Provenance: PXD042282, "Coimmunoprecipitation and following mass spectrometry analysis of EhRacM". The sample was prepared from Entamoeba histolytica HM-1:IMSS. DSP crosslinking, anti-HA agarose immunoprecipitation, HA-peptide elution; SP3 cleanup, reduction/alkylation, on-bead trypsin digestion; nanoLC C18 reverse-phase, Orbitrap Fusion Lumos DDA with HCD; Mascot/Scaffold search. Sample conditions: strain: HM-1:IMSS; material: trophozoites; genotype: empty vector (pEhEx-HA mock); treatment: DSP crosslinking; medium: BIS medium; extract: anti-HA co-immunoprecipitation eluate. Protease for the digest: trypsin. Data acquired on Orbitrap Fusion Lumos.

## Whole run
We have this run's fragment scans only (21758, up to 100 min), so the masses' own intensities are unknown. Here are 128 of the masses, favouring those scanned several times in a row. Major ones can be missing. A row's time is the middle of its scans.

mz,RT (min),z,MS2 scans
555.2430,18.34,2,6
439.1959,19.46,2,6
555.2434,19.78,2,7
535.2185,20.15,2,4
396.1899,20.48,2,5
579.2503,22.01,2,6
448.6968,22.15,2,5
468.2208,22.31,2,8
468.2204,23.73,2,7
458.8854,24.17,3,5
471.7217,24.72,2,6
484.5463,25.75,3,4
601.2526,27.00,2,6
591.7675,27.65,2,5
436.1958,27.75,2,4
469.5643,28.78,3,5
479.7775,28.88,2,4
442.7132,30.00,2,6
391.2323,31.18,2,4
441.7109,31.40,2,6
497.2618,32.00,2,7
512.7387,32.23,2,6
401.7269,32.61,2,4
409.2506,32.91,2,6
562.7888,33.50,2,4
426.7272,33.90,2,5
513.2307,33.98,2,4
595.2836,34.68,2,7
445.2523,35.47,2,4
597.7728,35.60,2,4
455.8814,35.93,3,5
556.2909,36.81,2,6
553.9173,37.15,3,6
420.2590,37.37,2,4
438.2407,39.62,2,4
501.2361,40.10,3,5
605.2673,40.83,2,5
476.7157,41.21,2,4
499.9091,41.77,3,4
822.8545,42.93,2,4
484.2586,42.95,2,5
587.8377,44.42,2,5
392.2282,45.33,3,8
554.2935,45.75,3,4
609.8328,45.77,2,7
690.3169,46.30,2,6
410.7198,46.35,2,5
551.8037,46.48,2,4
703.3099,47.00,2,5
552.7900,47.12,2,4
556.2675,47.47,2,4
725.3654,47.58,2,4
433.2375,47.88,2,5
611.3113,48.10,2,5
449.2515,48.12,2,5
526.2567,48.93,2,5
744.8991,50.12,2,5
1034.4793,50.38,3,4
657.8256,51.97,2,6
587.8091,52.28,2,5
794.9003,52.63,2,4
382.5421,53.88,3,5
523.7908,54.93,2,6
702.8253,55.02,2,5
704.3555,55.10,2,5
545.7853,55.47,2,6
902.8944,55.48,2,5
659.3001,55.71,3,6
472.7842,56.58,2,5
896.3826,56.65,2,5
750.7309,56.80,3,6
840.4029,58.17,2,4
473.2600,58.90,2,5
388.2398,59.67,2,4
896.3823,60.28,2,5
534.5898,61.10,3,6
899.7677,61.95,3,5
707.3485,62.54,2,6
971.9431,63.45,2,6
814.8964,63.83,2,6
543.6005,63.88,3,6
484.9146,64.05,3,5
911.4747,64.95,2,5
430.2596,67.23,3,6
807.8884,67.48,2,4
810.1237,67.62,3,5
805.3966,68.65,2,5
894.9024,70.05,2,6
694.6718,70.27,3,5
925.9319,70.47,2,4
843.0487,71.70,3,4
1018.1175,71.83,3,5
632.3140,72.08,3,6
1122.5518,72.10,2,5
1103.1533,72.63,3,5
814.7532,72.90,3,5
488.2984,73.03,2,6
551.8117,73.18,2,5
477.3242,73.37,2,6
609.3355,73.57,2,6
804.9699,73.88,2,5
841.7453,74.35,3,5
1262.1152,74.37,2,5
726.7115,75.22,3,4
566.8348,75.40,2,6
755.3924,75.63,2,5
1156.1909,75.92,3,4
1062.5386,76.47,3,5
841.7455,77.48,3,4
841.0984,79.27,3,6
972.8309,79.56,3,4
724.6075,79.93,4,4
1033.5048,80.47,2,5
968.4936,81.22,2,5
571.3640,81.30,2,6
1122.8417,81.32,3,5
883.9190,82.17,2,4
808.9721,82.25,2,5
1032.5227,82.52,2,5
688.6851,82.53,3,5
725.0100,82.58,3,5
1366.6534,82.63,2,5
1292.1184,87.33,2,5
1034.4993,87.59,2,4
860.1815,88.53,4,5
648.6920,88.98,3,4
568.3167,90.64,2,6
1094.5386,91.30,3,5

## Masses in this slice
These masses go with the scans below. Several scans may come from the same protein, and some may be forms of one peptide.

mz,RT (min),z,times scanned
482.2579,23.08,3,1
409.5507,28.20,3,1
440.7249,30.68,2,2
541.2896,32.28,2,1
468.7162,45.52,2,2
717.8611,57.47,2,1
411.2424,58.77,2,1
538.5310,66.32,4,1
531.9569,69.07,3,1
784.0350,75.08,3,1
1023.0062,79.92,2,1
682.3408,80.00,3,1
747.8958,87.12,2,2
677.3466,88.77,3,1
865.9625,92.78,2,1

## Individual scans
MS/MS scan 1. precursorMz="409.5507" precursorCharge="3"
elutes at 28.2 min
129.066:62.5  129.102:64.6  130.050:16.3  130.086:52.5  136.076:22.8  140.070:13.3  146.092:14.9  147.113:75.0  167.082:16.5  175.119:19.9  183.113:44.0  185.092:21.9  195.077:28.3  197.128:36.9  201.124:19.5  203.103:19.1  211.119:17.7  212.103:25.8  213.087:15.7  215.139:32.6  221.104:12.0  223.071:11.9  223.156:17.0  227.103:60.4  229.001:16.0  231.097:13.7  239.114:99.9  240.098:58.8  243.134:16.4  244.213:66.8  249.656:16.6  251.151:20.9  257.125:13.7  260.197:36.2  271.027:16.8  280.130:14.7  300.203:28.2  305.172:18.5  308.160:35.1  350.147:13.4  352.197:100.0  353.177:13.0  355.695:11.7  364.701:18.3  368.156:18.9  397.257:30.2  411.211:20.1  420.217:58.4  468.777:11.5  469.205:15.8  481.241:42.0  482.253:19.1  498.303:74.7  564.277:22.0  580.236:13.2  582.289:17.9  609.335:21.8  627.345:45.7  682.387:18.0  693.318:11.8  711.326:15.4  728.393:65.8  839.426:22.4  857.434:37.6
Explained peaks:
352.20,b3-H2O+
239.11,b2-H2O+
147.11,y1+
498.30,y4+
728.39,y6+
129.10,y1-H2O+
240.10,b2-NH3+
420.22,y7-H2O++
130.09,y1-NH3+
627.35,y5+
481.24,b4-H2O+
857.43,y7+
260.20,y2+
215.14,int(IE-CO)
397.26,y3+
839.43,y7-H2O+
609.34,y5-H2O+
251.15,int(HI)
203.10,int(ET-CO)
368.16,int(ETH)
305.17,y5-H2O++
364.70,y6++
582.29,b5-H2O+
223.16,int(HI-CO)
249.66,y4++
243.13,int(IE)
469.21,int(TETH)
213.09,int(ET-H2O)
711.33,b6-H2O+
257.13,b2+
231.10,int(ET)
350.15,int(ETH-H2O)
355.70,y6-H2O++
Rank 1: QQIETETHIK
P(correct): 99%

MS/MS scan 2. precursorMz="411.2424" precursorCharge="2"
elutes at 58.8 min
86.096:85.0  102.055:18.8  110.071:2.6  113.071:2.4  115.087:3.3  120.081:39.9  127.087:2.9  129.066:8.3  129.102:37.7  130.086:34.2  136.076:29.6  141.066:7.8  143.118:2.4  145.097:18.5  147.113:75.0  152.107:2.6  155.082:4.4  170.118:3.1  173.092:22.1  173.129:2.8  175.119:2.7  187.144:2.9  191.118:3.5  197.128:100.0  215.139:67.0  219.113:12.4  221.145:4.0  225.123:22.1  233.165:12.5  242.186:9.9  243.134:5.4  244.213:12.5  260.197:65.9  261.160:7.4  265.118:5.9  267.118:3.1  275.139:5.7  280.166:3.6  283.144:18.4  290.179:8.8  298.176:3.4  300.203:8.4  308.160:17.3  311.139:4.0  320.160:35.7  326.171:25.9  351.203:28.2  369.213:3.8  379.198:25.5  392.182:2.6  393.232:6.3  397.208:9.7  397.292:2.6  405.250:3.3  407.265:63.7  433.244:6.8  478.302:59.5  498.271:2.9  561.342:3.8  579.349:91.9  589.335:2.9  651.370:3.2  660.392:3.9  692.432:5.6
Explained peaks:
579.35,y5+
86.10,immonium L/I
147.11,y1+
215.14,a2+
260.20,y2+
407.27,y3+
478.30,y4+
120.08,immonium F
129.10,y1-H2O+
320.16,int(TAF)
130.09,y1-NH3+
326.17,b3-H2O+
173.09,int(TA)
225.12,b2-H2O+
102.06,a1+
145.10,int(TA-CO)
233.17,int(FL-CO)
219.11,int(AF)
242.19,y2-H2O+
397.21,b4-H2O+
290.18,y5++
261.16,int(FL)
433.24,int(LTAF)
692.43,y6+
243.13,b2+
155.08,int(TA-H2O)
561.34,y5-H2O+
191.12,int(AF-CO)
Rank 1: ELTAFLK
P(correct): 95%

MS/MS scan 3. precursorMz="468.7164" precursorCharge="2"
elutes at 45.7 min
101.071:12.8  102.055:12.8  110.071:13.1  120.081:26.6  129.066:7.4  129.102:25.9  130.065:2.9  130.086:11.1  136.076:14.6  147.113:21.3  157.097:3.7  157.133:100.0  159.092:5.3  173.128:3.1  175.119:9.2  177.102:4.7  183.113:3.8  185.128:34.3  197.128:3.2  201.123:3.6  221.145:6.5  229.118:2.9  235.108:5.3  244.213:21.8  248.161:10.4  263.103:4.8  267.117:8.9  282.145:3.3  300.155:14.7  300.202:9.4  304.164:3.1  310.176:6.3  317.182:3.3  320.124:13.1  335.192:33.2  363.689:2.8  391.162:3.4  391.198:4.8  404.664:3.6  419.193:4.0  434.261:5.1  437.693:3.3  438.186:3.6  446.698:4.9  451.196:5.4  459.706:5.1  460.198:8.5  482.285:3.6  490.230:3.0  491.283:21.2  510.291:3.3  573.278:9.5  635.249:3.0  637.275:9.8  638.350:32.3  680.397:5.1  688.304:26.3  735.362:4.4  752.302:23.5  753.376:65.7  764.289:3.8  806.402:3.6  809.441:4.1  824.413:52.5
Explained peaks:
157.13,a2+
185.13,b2+
688.30,y5-CH4SO+
752.30,y5+
300.16,b3+
102.06,immonium E
637.28,y4+
573.28,y4-CH4SO+
175.12,y1+
460.20,precursor-NH3++
451.20,y3+
159.09,immonium W
459.71,precursor-H2O++
282.15,b3-H2O+
304.16,y2+
Rank 1: ALDWM(ox)ER
P(correct): 99%
Likely interfering peptide: LADFGVSTK, charge 2, m/z 469.25; its peaks: y1+ 147.11, y2+ 248.16, y3+ 335.19, y4+ 434.26, y5+ 491.28, y6+ 638.35, y7+ 753.38, y8+ 824.41

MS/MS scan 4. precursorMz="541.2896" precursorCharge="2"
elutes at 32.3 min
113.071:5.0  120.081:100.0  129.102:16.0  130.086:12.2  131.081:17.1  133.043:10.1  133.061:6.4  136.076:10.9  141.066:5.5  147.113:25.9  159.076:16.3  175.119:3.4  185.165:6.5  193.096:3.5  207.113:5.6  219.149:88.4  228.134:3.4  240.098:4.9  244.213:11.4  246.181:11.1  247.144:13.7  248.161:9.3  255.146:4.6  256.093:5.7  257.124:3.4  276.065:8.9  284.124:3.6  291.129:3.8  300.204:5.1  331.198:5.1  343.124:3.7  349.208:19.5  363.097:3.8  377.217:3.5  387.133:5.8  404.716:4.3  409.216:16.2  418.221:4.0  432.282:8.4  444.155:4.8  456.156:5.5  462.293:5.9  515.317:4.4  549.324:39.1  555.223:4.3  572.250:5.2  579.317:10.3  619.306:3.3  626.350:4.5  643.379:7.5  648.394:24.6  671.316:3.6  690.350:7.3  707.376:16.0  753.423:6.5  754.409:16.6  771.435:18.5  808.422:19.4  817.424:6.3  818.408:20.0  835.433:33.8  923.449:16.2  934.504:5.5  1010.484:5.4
Explained peaks:
120.08,immonium F
219.15,a2+
835.43,y7+
147.11,y1+
818.41,y7-NH3+
771.44,y7-CH4SO+
409.22,y7-H2O++
129.10,y1-H2O+
707.38,y6+
247.14,b2+
130.09,y1-NH3+
246.18,y2+
579.32,y5+
432.28,y4+
643.38,y6-CH4SO+
690.35,y6-NH3+
817.42,y7-H2O+
934.50,y8+
515.32,y5-CH4SO+
418.22,y7++
228.13,int(VQ)
257.12,int(QQ)
Rank 1: FVQQM(ox)SVVK
P(correct): 99%
Likely interfering peptide: ASDC(cam)VSITTK, charge 2, m/z 541.26; its peaks: b2+ 159.08, y2+ 248.16, y3+ 349.21, y4+ 462.29, y5+ 549.32, y6+ 648.39, y7+ 808.42, y8+ 923.45, y9+ 1010.48

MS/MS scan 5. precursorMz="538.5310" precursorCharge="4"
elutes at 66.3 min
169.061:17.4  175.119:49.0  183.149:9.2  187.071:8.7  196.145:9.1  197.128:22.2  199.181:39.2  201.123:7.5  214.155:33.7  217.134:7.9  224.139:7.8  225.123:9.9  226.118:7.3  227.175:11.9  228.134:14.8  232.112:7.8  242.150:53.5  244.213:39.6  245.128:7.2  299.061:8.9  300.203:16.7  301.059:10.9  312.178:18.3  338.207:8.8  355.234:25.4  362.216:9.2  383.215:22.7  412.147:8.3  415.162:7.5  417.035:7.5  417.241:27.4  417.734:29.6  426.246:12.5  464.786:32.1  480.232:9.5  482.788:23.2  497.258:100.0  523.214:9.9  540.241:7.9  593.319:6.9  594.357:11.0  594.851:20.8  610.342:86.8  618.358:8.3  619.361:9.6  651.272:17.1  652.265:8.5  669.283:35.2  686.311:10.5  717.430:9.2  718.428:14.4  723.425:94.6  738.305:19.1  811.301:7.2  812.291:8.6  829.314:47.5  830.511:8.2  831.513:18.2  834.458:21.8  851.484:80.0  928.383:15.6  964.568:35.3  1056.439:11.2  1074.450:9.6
Explained peaks:
497.26,y4+
723.43,y6+
610.34,y5+
851.48,y7+
242.15,int(QI)
175.12,y1+
829.31,b7-H2O+
199.18,int(II-CO)
964.57,y8+
669.28,b6-H2O+
214.16,int(QI-CO)
417.73,y7-NH3++
355.23,int(QII)
482.79,y8++
383.22,y3+
834.46,y7-NH3+
594.85,y10-NH3++
312.18,y2+
169.06,b2-H2O+
928.38,b8-H2O+
228.13,int(VQ)
426.25,y7++
227.18,int(II)
1056.44,b9-H2O+
1074.45,b9+
480.23,y4-NH3+
362.22,y6++
187.07,b2+
412.15,b4-H2O+
540.24,b5-H2O+
415.16,b7-H2O++
593.32,y5-NH3+
Rank 1: EGENKEC(cam)VQIIQLLNAHR
P(correct): 99%

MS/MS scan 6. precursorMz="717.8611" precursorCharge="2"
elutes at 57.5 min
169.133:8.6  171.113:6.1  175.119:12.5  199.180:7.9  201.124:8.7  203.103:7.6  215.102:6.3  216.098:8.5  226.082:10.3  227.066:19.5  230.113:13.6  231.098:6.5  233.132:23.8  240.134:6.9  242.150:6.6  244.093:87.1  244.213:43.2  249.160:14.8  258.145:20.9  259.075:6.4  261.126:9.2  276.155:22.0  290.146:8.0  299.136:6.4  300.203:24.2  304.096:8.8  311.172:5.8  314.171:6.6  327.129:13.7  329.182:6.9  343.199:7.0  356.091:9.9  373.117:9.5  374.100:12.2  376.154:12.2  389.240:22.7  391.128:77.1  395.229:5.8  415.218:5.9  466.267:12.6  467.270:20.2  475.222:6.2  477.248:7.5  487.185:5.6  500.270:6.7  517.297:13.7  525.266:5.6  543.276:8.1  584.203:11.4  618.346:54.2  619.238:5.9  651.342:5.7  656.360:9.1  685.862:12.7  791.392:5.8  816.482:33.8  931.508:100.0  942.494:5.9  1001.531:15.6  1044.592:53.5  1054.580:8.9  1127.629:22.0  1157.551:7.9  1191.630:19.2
Explained peaks:
931.51,y8+
244.09,b2+
391.13,b3+
618.35,y5+
1044.59,y9+
816.48,y7+
233.13,int(M(ox)I-CO)
389.24,y3+
276.16,y2+
1127.63,y10-CH4SO+
258.15,y2-H2O+
227.07,b2-NH3+
1191.63,y10+
517.30,y4+
327.13,b3-CH4SO+
230.11,int(TQ)
685.86,precursor-CH4SO++
376.15,int(M(ox)ID)
374.10,b3-NH3+
226.08,b2-H2O+
373.12,b3-H2O+
261.13,int(M(ox)I)
201.12,int(VT)
216.10,a2+
343.20,int(TQI)
329.18,int(VTQ)
500.27,y4-NH3+
314.17,int(DVV)
242.15,int(QI)
215.10,int(DV)
475.22,int(M(ox)IDV)
619.24,b5+
415.22,int(DVVT)
311.17,int(VTQ-H2O)
651.34,y11-H2O++
487.19,b4-NH3+
Rank 1: DQM(ox)IDVVTQIEK
P(correct): 99%

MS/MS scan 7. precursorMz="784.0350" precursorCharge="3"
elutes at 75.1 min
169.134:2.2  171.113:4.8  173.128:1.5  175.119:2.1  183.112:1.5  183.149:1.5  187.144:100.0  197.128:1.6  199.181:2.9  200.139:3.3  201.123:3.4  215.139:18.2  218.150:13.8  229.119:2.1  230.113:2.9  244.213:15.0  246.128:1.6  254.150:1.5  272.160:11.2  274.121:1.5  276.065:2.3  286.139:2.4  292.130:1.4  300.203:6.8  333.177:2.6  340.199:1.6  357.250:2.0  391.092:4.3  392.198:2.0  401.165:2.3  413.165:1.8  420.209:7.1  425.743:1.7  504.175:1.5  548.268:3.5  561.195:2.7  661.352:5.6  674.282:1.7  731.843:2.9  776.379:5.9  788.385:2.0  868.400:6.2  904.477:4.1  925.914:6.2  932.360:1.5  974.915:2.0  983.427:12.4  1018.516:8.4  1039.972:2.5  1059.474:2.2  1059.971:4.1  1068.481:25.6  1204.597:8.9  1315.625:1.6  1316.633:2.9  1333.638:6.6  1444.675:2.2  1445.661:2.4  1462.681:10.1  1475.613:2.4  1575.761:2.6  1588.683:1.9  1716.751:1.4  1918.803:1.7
Explained peaks:
187.14,a2+
1068.48,y18++
215.14,b2+
218.15,y2+
983.43,y16++
272.16,b3+
1462.68,y12+
1204.60,y10+
1018.52,y9+
420.21,y4+
1333.64,y11+
925.91,y15++
868.40,y14++
776.38,y7+
661.35,y6+
171.11,int(LG)
391.09,int(DDC(cam))
904.48,y8+
1059.97,y18-NH3++
548.27,y5+
201.12,y2-NH3+
200.14,y2-H2O+
731.84,y12++
333.18,y3+
1575.76,y13+
1039.97,y17++
286.14,int(GLD)
1445.66,y12-NH3+
401.17,int(GLDD)
276.07,int(DC(cam))
1059.47,y18-H2O++
1444.68,y12-H2O+
229.12,int(LD)
788.39,y13++
974.92,y16-NH3++
246.13,int(C(cam)I-CO)
1315.63,y11-H2O+
197.13,b2-H2O+
254.15,b3-H2O+
504.18,int(LDDC(cam))
274.12,int(C(cam)I)
Rank 1: TLGLDDC(cam)IEEWNKDLQSDAK
P(correct): 99%

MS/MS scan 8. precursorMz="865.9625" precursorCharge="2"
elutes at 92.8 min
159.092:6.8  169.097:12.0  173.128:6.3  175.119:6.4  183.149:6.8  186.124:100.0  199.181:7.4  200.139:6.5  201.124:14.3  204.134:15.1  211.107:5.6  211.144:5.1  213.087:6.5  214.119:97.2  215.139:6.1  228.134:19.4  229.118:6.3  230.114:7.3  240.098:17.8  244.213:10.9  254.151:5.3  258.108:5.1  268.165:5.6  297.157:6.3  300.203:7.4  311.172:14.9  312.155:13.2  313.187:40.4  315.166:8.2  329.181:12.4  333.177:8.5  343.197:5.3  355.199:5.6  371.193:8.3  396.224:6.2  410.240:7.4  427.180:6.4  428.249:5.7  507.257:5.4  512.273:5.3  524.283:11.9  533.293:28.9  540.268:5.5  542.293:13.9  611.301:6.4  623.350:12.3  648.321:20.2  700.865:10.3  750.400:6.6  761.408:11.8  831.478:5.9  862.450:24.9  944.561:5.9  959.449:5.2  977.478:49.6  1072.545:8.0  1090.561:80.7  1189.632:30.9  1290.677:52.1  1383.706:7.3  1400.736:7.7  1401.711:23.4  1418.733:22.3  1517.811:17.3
Explained peaks:
186.12,a2+
214.12,b2+
1090.56,y10+
1290.68,y12+
977.48,y9+
313.19,b3+
1189.63,y11+
533.29,y5+
862.45,y8+
1401.71,y13-NH3+
1418.73,y13+
648.32,y6+
228.13,int(VQ)
1517.81,y14+
204.13,y2+
311.17,int(VQT-H2O)
201.12,int(TV)
542.29,b5+
329.18,int(VQT)
623.35,b6-H2O+
524.28,b5-H2O+
761.41,y7+
700.87,y13-H2O++
333.18,y3+
315.17,y3-H2O+
1072.55,y10-H2O+
1400.74,y13-H2O+
230.11,int(QT)
750.40,y14-H2O++
200.14,int(VQ-CO)
229.12,int(ID)
173.13,int(TV-CO)
215.14,int(TL)
428.25,y4-H2O+
Rank 1: NVVQTVIDTLDSLEGK
P(correct): 99%

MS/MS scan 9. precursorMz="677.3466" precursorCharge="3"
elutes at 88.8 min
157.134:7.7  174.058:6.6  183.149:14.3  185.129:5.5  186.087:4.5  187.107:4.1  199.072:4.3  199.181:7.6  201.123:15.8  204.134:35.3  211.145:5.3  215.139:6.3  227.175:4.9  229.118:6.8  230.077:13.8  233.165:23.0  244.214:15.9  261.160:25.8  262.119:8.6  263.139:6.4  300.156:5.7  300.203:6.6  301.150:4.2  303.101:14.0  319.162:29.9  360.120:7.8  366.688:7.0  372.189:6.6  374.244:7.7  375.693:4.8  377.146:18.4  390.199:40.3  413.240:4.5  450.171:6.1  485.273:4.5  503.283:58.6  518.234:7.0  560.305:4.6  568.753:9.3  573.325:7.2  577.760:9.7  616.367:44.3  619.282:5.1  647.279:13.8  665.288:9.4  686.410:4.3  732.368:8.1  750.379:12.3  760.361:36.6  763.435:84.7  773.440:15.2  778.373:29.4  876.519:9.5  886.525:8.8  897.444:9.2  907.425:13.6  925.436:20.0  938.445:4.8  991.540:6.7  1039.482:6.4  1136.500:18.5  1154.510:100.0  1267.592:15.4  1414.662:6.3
Explained peaks:
1154.51,b9+
763.44,y7+
503.28,y5+
616.37,y6+
390.20,y4+
760.36,b6-H2O+
204.13,y2+
319.16,y3+
778.37,b6+
261.16,int(IF)
233.17,int(IF-CO)
925.44,b7+
1136.50,b9-H2O+
377.15,int(FND)
201.12,int(DI-CO)
1267.59,b10+
230.08,int(ND)
647.28,b5-H2O+
907.43,b7-H2O+
750.38,a6+
577.76,b9++
876.52,y8+
665.29,b5+
568.75,b9-H2O++
897.44,a7+
262.12,int(FN)
157.13,int(LA-CO)
374.24,int(IFL)
199.18,int(LL-CO)
518.23,b4-H2O+
229.12,int(DI)
991.54,y9+
372.19,y4-H2O+
1039.48,b8+
1414.66,b11+
300.16,int(LAD)
185.13,int(LA)
227.18,int(LL)
413.24,int(LLAD)
485.27,y5-H2O+
199.07,b2-H2O+
301.15,y3-H2O+
187.11,y2-NH3+
Rank 1: ESYREIFNDIFLLADGK
P(correct): 99%

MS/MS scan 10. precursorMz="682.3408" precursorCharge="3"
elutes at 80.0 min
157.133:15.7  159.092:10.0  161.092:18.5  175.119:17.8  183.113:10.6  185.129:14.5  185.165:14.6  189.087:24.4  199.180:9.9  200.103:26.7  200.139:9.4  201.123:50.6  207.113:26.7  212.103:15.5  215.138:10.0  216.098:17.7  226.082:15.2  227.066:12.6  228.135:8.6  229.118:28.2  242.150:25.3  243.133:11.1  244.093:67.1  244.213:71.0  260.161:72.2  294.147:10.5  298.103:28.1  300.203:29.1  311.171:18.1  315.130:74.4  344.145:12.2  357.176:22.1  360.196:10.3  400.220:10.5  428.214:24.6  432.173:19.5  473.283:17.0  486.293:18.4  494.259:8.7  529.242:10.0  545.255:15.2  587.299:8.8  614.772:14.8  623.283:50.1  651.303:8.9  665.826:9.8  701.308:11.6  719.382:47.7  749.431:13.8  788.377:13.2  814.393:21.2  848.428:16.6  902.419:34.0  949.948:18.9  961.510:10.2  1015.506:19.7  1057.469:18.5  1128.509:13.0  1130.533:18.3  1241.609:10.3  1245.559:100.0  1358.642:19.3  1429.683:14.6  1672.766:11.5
Explained peaks:
1245.56,b11+
315.13,int(AQD)
260.16,y2+
623.28,b11++
902.42,b8+
242.15,y2-H2O+
428.21,int(DIAQ)
189.09,b2+
357.18,int(NEL)
1015.51,b9+
432.17,b4+
1358.64,b12+
161.09,a2+
1130.53,b10+
545.26,b5+
614.77,b11-NH3++
1429.68,b13+
788.38,b7+
344.15,int(IDD)
1672.77,b15+
243.13,y2-NH3+
Rank 1: STNELKDNIDDIAQDIIQ
P(correct): 99%

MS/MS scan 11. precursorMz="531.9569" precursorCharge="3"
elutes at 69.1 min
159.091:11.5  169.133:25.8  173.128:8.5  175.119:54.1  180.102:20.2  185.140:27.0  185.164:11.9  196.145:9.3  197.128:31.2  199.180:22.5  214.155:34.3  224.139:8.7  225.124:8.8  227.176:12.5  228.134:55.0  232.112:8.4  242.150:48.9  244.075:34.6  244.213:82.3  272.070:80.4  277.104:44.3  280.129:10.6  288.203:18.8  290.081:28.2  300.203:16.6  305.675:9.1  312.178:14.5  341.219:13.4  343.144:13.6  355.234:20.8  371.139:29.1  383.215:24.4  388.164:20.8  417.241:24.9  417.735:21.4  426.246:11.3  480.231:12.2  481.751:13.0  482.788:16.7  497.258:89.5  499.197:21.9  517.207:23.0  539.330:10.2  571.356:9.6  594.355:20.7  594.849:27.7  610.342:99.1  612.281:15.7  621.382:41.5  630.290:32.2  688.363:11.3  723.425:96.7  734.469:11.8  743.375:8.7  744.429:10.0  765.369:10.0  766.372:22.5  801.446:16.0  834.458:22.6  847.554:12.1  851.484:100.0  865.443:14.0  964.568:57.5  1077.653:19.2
Compared with scan 5, the neutral mass is about 557.25 Da lighter. Recurring here: scan 5's y3+, y4+, y5+, y6+, y7+, y7++, y8+ and y8++. Moved by the same mass: scan 5's b9+ to 517.21 (b4+ here).
Explained peaks:
851.48,y7+
610.34,y5+
723.43,y6+
497.26,y4+
272.07,b2-H2O+
964.57,y8+
228.13,int(VQ)
175.12,y1+
242.15,int(QI)
214.16,int(QI-CO)
630.29,b5+
371.14,b3-H2O+
290.08,b2+
594.85,y10-NH3++
383.22,y3+
517.21,b4+
834.46,y7-NH3+
199.18,int(II-CO)
499.20,b4-H2O+
417.74,y7-NH3++
388.16,int(C(cam)VQ)
355.23,int(QII)
1077.65,y9+
482.79,y8++
612.28,b5-H2O+
312.18,y2+
341.22,int(VQI)
227.18,int(II)
480.23,y4-NH3+
426.25,y7++
539.33,y9++
305.68,y5++
743.38,b6+
Rank 1: EC(cam)VQIIQLLNAHR
P(correct): 99%

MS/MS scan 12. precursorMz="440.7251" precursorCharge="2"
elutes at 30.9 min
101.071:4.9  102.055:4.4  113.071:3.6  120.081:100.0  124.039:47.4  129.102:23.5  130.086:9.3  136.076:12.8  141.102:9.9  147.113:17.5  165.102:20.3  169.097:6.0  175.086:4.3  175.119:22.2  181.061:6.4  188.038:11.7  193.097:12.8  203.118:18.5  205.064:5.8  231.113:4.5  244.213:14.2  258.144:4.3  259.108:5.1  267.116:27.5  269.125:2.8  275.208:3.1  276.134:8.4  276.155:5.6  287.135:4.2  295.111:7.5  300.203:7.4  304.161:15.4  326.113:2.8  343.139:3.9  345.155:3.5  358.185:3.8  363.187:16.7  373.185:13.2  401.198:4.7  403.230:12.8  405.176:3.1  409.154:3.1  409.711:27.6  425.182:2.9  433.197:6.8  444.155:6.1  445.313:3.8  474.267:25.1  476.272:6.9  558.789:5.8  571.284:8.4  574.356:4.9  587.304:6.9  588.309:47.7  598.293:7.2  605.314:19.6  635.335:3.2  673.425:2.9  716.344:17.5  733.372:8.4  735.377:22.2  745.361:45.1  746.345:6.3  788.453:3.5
Explained peaks:
120.08,immonium F
129.10,y1-H2O+
605.31,y5+
147.11,y1+
716.34,y6-NH3+
363.19,y3+
130.09,y1-NH3+
733.37,y6+
276.13,b2+
476.27,y4+
587.30,y5-H2O+
276.16,y2+
259.11,b2-NH3+
101.07,immonium Q
102.06,immonium E
258.14,y2-H2O+
358.19,y6-H2O++
405.18,b3+
Rank 1: FQEISEK
P(correct): 99%
Likely interfering peptide: M(ox)FNAVER, charge 2, m/z 441.71; its peaks: y1+ 175.12, b2+ 295.11, y2+ 304.16, y3+ 403.23, b3+ 409.15, y4+ 474.27, y5+ 588.31, y6+ 735.38

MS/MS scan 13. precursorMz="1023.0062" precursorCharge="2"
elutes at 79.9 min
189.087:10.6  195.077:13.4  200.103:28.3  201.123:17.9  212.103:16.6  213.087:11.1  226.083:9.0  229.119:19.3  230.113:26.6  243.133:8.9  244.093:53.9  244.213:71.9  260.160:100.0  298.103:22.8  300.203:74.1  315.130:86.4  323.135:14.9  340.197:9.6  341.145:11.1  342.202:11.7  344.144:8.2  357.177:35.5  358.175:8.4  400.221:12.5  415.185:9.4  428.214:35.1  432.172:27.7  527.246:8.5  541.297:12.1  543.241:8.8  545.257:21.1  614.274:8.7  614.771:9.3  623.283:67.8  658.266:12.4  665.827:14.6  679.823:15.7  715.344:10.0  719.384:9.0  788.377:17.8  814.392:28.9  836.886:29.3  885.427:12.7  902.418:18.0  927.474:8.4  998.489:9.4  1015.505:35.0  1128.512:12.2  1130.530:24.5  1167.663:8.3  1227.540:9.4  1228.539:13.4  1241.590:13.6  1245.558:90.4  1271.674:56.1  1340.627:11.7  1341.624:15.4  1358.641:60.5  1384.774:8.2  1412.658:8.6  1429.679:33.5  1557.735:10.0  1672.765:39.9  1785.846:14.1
The same neutral mass as scan 10, in a different charge state and at about the same time. The peaks in common include scan 10's b9+, b10+, b11+, b11++, b12+, b13+, b15+ and y2+.
Explained peaks:
260.16,y2+
1245.56,b11+
315.13,int(AQD)
623.28,b11++
1358.64,b12+
244.09,int(NE)
1672.77,b15+
357.18,int(NEL)
428.21,int(DIAQ)
1015.51,b9+
1429.68,b13+
836.89,b15++
200.10,int(AQ)
432.17,b4+
1130.53,b10+
545.26,b5+
229.12,int(ID)
902.42,b8+
201.12,int(ID-CO)
788.38,b7+
679.82,b12++
1341.62,b12-NH3+
1785.85,b16+
1228.54,b11-NH3+
342.20,int(DII)
1340.63,b12-H2O+
189.09,b2+
1557.74,b14+
715.34,b13++
415.19,int(DDIA)
1227.54,b11-H2O+
614.77,b11-NH3++
226.08,int(NE-H2O)
243.13,y2-NH3+
614.27,b11-H2O++
1412.66,b13-NH3+
527.25,b5-H2O+
344.14,int(IDD)
Rank 1: STNELKDNIDDIAQDIIQ
P(correct): 99%

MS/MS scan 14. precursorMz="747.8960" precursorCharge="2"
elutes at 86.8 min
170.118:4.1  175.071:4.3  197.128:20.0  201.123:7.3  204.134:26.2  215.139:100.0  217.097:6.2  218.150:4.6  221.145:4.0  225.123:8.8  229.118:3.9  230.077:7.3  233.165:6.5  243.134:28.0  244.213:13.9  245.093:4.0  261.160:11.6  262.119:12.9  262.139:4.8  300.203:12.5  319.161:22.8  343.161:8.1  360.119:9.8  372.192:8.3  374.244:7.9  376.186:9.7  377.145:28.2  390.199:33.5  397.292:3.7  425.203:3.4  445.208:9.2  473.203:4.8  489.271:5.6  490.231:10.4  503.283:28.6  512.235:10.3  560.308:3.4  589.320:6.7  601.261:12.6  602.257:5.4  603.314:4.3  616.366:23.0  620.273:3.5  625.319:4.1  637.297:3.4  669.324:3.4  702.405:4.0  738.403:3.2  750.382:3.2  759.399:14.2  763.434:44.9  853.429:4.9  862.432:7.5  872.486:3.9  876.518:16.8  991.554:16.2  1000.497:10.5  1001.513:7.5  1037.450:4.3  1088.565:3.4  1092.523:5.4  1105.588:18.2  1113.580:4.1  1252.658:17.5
Relative to scan 9, this peptide measures about 535.24 Da lighter. Recurring here: scan 9's y2+, y3+, y5+, y6+, y7+, y8+ and y9+. Shifted by that mass: that scan's b6+ to 243.13 (b2+ here), b7+ to 390.20 (b3+ here).
Explained peaks:
215.14,a2+
763.43,y7+
390.20,b3+
503.28,y5+
377.15,int(FND)
243.13,b2+
204.13,y2+
616.37,y6+
319.16,y3+
1105.59,b9+
1252.66,y11+
876.52,y8+
991.55,y9+
262.12,int(FN)
601.26,b5-H2O+
261.16,int(IF)
490.23,int(IFND)
376.19,int(DIF)
225.12,b2-H2O+
372.19,b3-H2O+
343.16,int(NDI)
374.24,int(IFL)
201.12,int(DI-CO)
230.08,int(ND)
233.17,int(IF-CO)
489.27,int(DIFL)
229.12,int(DI)
1088.57,b9-NH3+
Rank 1: EIFNDIFLLADGK
P(correct): 99%
Likely interfering peptide: SSNNDYLKDITEC(cam)IEEIAK, charge 3, m/z 748.02; its peaks: b2+ 175.07, y2+ 218.15, y5+ 589.32, y6+ 702.41, y7+ 862.43, b9+ 1037.45, y9+ 1092.52

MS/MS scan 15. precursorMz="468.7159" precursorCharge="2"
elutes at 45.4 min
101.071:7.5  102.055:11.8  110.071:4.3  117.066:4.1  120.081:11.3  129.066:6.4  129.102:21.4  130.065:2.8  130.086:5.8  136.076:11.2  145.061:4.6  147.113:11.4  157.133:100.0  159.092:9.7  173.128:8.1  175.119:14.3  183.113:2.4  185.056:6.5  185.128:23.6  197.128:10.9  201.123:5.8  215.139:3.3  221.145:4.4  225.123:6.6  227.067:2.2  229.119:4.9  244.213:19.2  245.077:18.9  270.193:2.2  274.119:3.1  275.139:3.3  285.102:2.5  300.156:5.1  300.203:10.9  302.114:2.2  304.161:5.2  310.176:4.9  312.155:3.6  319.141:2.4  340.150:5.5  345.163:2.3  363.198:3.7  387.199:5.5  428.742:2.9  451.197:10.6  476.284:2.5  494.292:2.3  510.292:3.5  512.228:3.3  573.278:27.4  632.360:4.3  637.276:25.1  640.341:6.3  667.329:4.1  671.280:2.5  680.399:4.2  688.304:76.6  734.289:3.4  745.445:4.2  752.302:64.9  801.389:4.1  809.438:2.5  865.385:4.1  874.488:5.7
Same precursor as scan 3 and at about the same time. Shared peaks include that scan's b2+, b3+, y1+, y2+, y3+, y4+ and y5+.
Explained peaks:
157.13,a2+
688.30,y5-CH4SO+
752.30,y5+
573.28,y4-CH4SO+
637.28,y4+
185.13,b2+
175.12,y1+
102.06,immonium E
451.20,y3+
159.09,immonium W
201.12,int(LD-CO)
387.20,y3-CH4SO+
304.16,y2+
300.16,b3+
229.12,int(LD)
801.39,y6-CH4SO+
865.39,y6+
734.29,y5-H2O+
274.12,int(DW-CO)
319.14,y4++
302.11,int(DW)
Rank 1: ALDWM(ox)ER
P(correct): 99%

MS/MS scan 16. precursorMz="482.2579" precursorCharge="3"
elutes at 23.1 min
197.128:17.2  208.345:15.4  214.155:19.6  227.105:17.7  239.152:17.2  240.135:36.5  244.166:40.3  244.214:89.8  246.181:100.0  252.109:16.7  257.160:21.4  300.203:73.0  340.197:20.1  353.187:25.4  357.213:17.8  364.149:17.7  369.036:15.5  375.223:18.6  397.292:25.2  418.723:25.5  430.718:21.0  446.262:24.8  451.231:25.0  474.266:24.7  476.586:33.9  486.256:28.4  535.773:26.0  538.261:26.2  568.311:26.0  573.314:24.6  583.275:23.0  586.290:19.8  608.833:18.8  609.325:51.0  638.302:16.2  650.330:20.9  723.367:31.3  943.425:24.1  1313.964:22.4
Explained peaks:
246.18,y2+
609.33,y5+
240.14,b2-NH3+
476.59,precursor-NH3+++
723.37,y6+
538.26,y9++
568.31,b5-NH3+
535.77,b9++
418.72,b7++
353.19,b6-NH3++
446.26,y4+
257.16,b2+
430.72,y7++
586.29,y10-NH3++
375.22,y3+
357.21,y3-H2O+
364.15,int(YAE)
239.15,b2-H2O+
252.11,int(NH)
Rank 1: KQITNHNYAEVK
P(correct): 99%

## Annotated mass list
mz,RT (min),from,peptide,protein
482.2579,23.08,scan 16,KQITNHNYAEVK,"Mucin-2, putative (C4M6H8)"
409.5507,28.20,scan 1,QQIETETHIK,"Mucin-2, putative (C4M6H8)"
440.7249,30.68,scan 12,FQEISEK,"Mucin-2, putative (C4M6H8)"
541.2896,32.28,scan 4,FVQQM(ox)SVVK,"Mucin-2, putative (C4M6H8)"
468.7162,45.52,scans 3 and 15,ALDWM(ox)ER,"Mucin-2, putative (C4M6H8)"
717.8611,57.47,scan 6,DQM(ox)IDVVTQIEK,"Mucin-2, putative (C4M6H8)"
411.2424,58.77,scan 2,ELTAFLK,EF-hand calcium-binding domain containing protein (C4M6I6)
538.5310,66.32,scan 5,EGENKEC(cam)VQIIQLLNAHR,"Mucin-2, putative (C4M6H8)"
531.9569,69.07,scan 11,EC(cam)VQIIQLLNAHR,"Mucin-2, putative (C4M6H8)"
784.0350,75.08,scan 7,TLGLDDC(cam)IEEWNKDLQSDAK,"Mucin-2, putative (C4M6H8)"
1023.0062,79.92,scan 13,STNELKDNIDDIAQDIIQ,"Mucin-2, putative (C4M6H8)"
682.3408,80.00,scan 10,STNELKDNIDDIAQDIIQ,"Mucin-2, putative (C4M6H8)"
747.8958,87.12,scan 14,EIFNDIFLLADGK,EF-hand calcium-binding domain containing protein (C4M6I6)
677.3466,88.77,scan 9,ESYREIFNDIFLLADGK,EF-hand calcium-binding domain containing protein (C4M6I6)
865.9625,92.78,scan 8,NVVQTVIDTLDSLEGK,"Mucin-2, putative (C4M6H8)"

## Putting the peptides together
- Scans 1, 3, 4, 5, 6, 7, 8, 10, 11, 12, 13, 15 and 16: 11 peptides of Mucin-2, putative (EHI_173410, C4M6H8). These scans cover residues 382-401, 403-409, 430-460, 475-490, 496-525 and 527-551 of its 551 residues.
- Scans 2, 9 and 14: 3 peptides of EF-hand calcium-binding domain containing protein (EHI_173470, C4M6I6). These scans cover residues 42-58 and 111-117 of its 155 residues.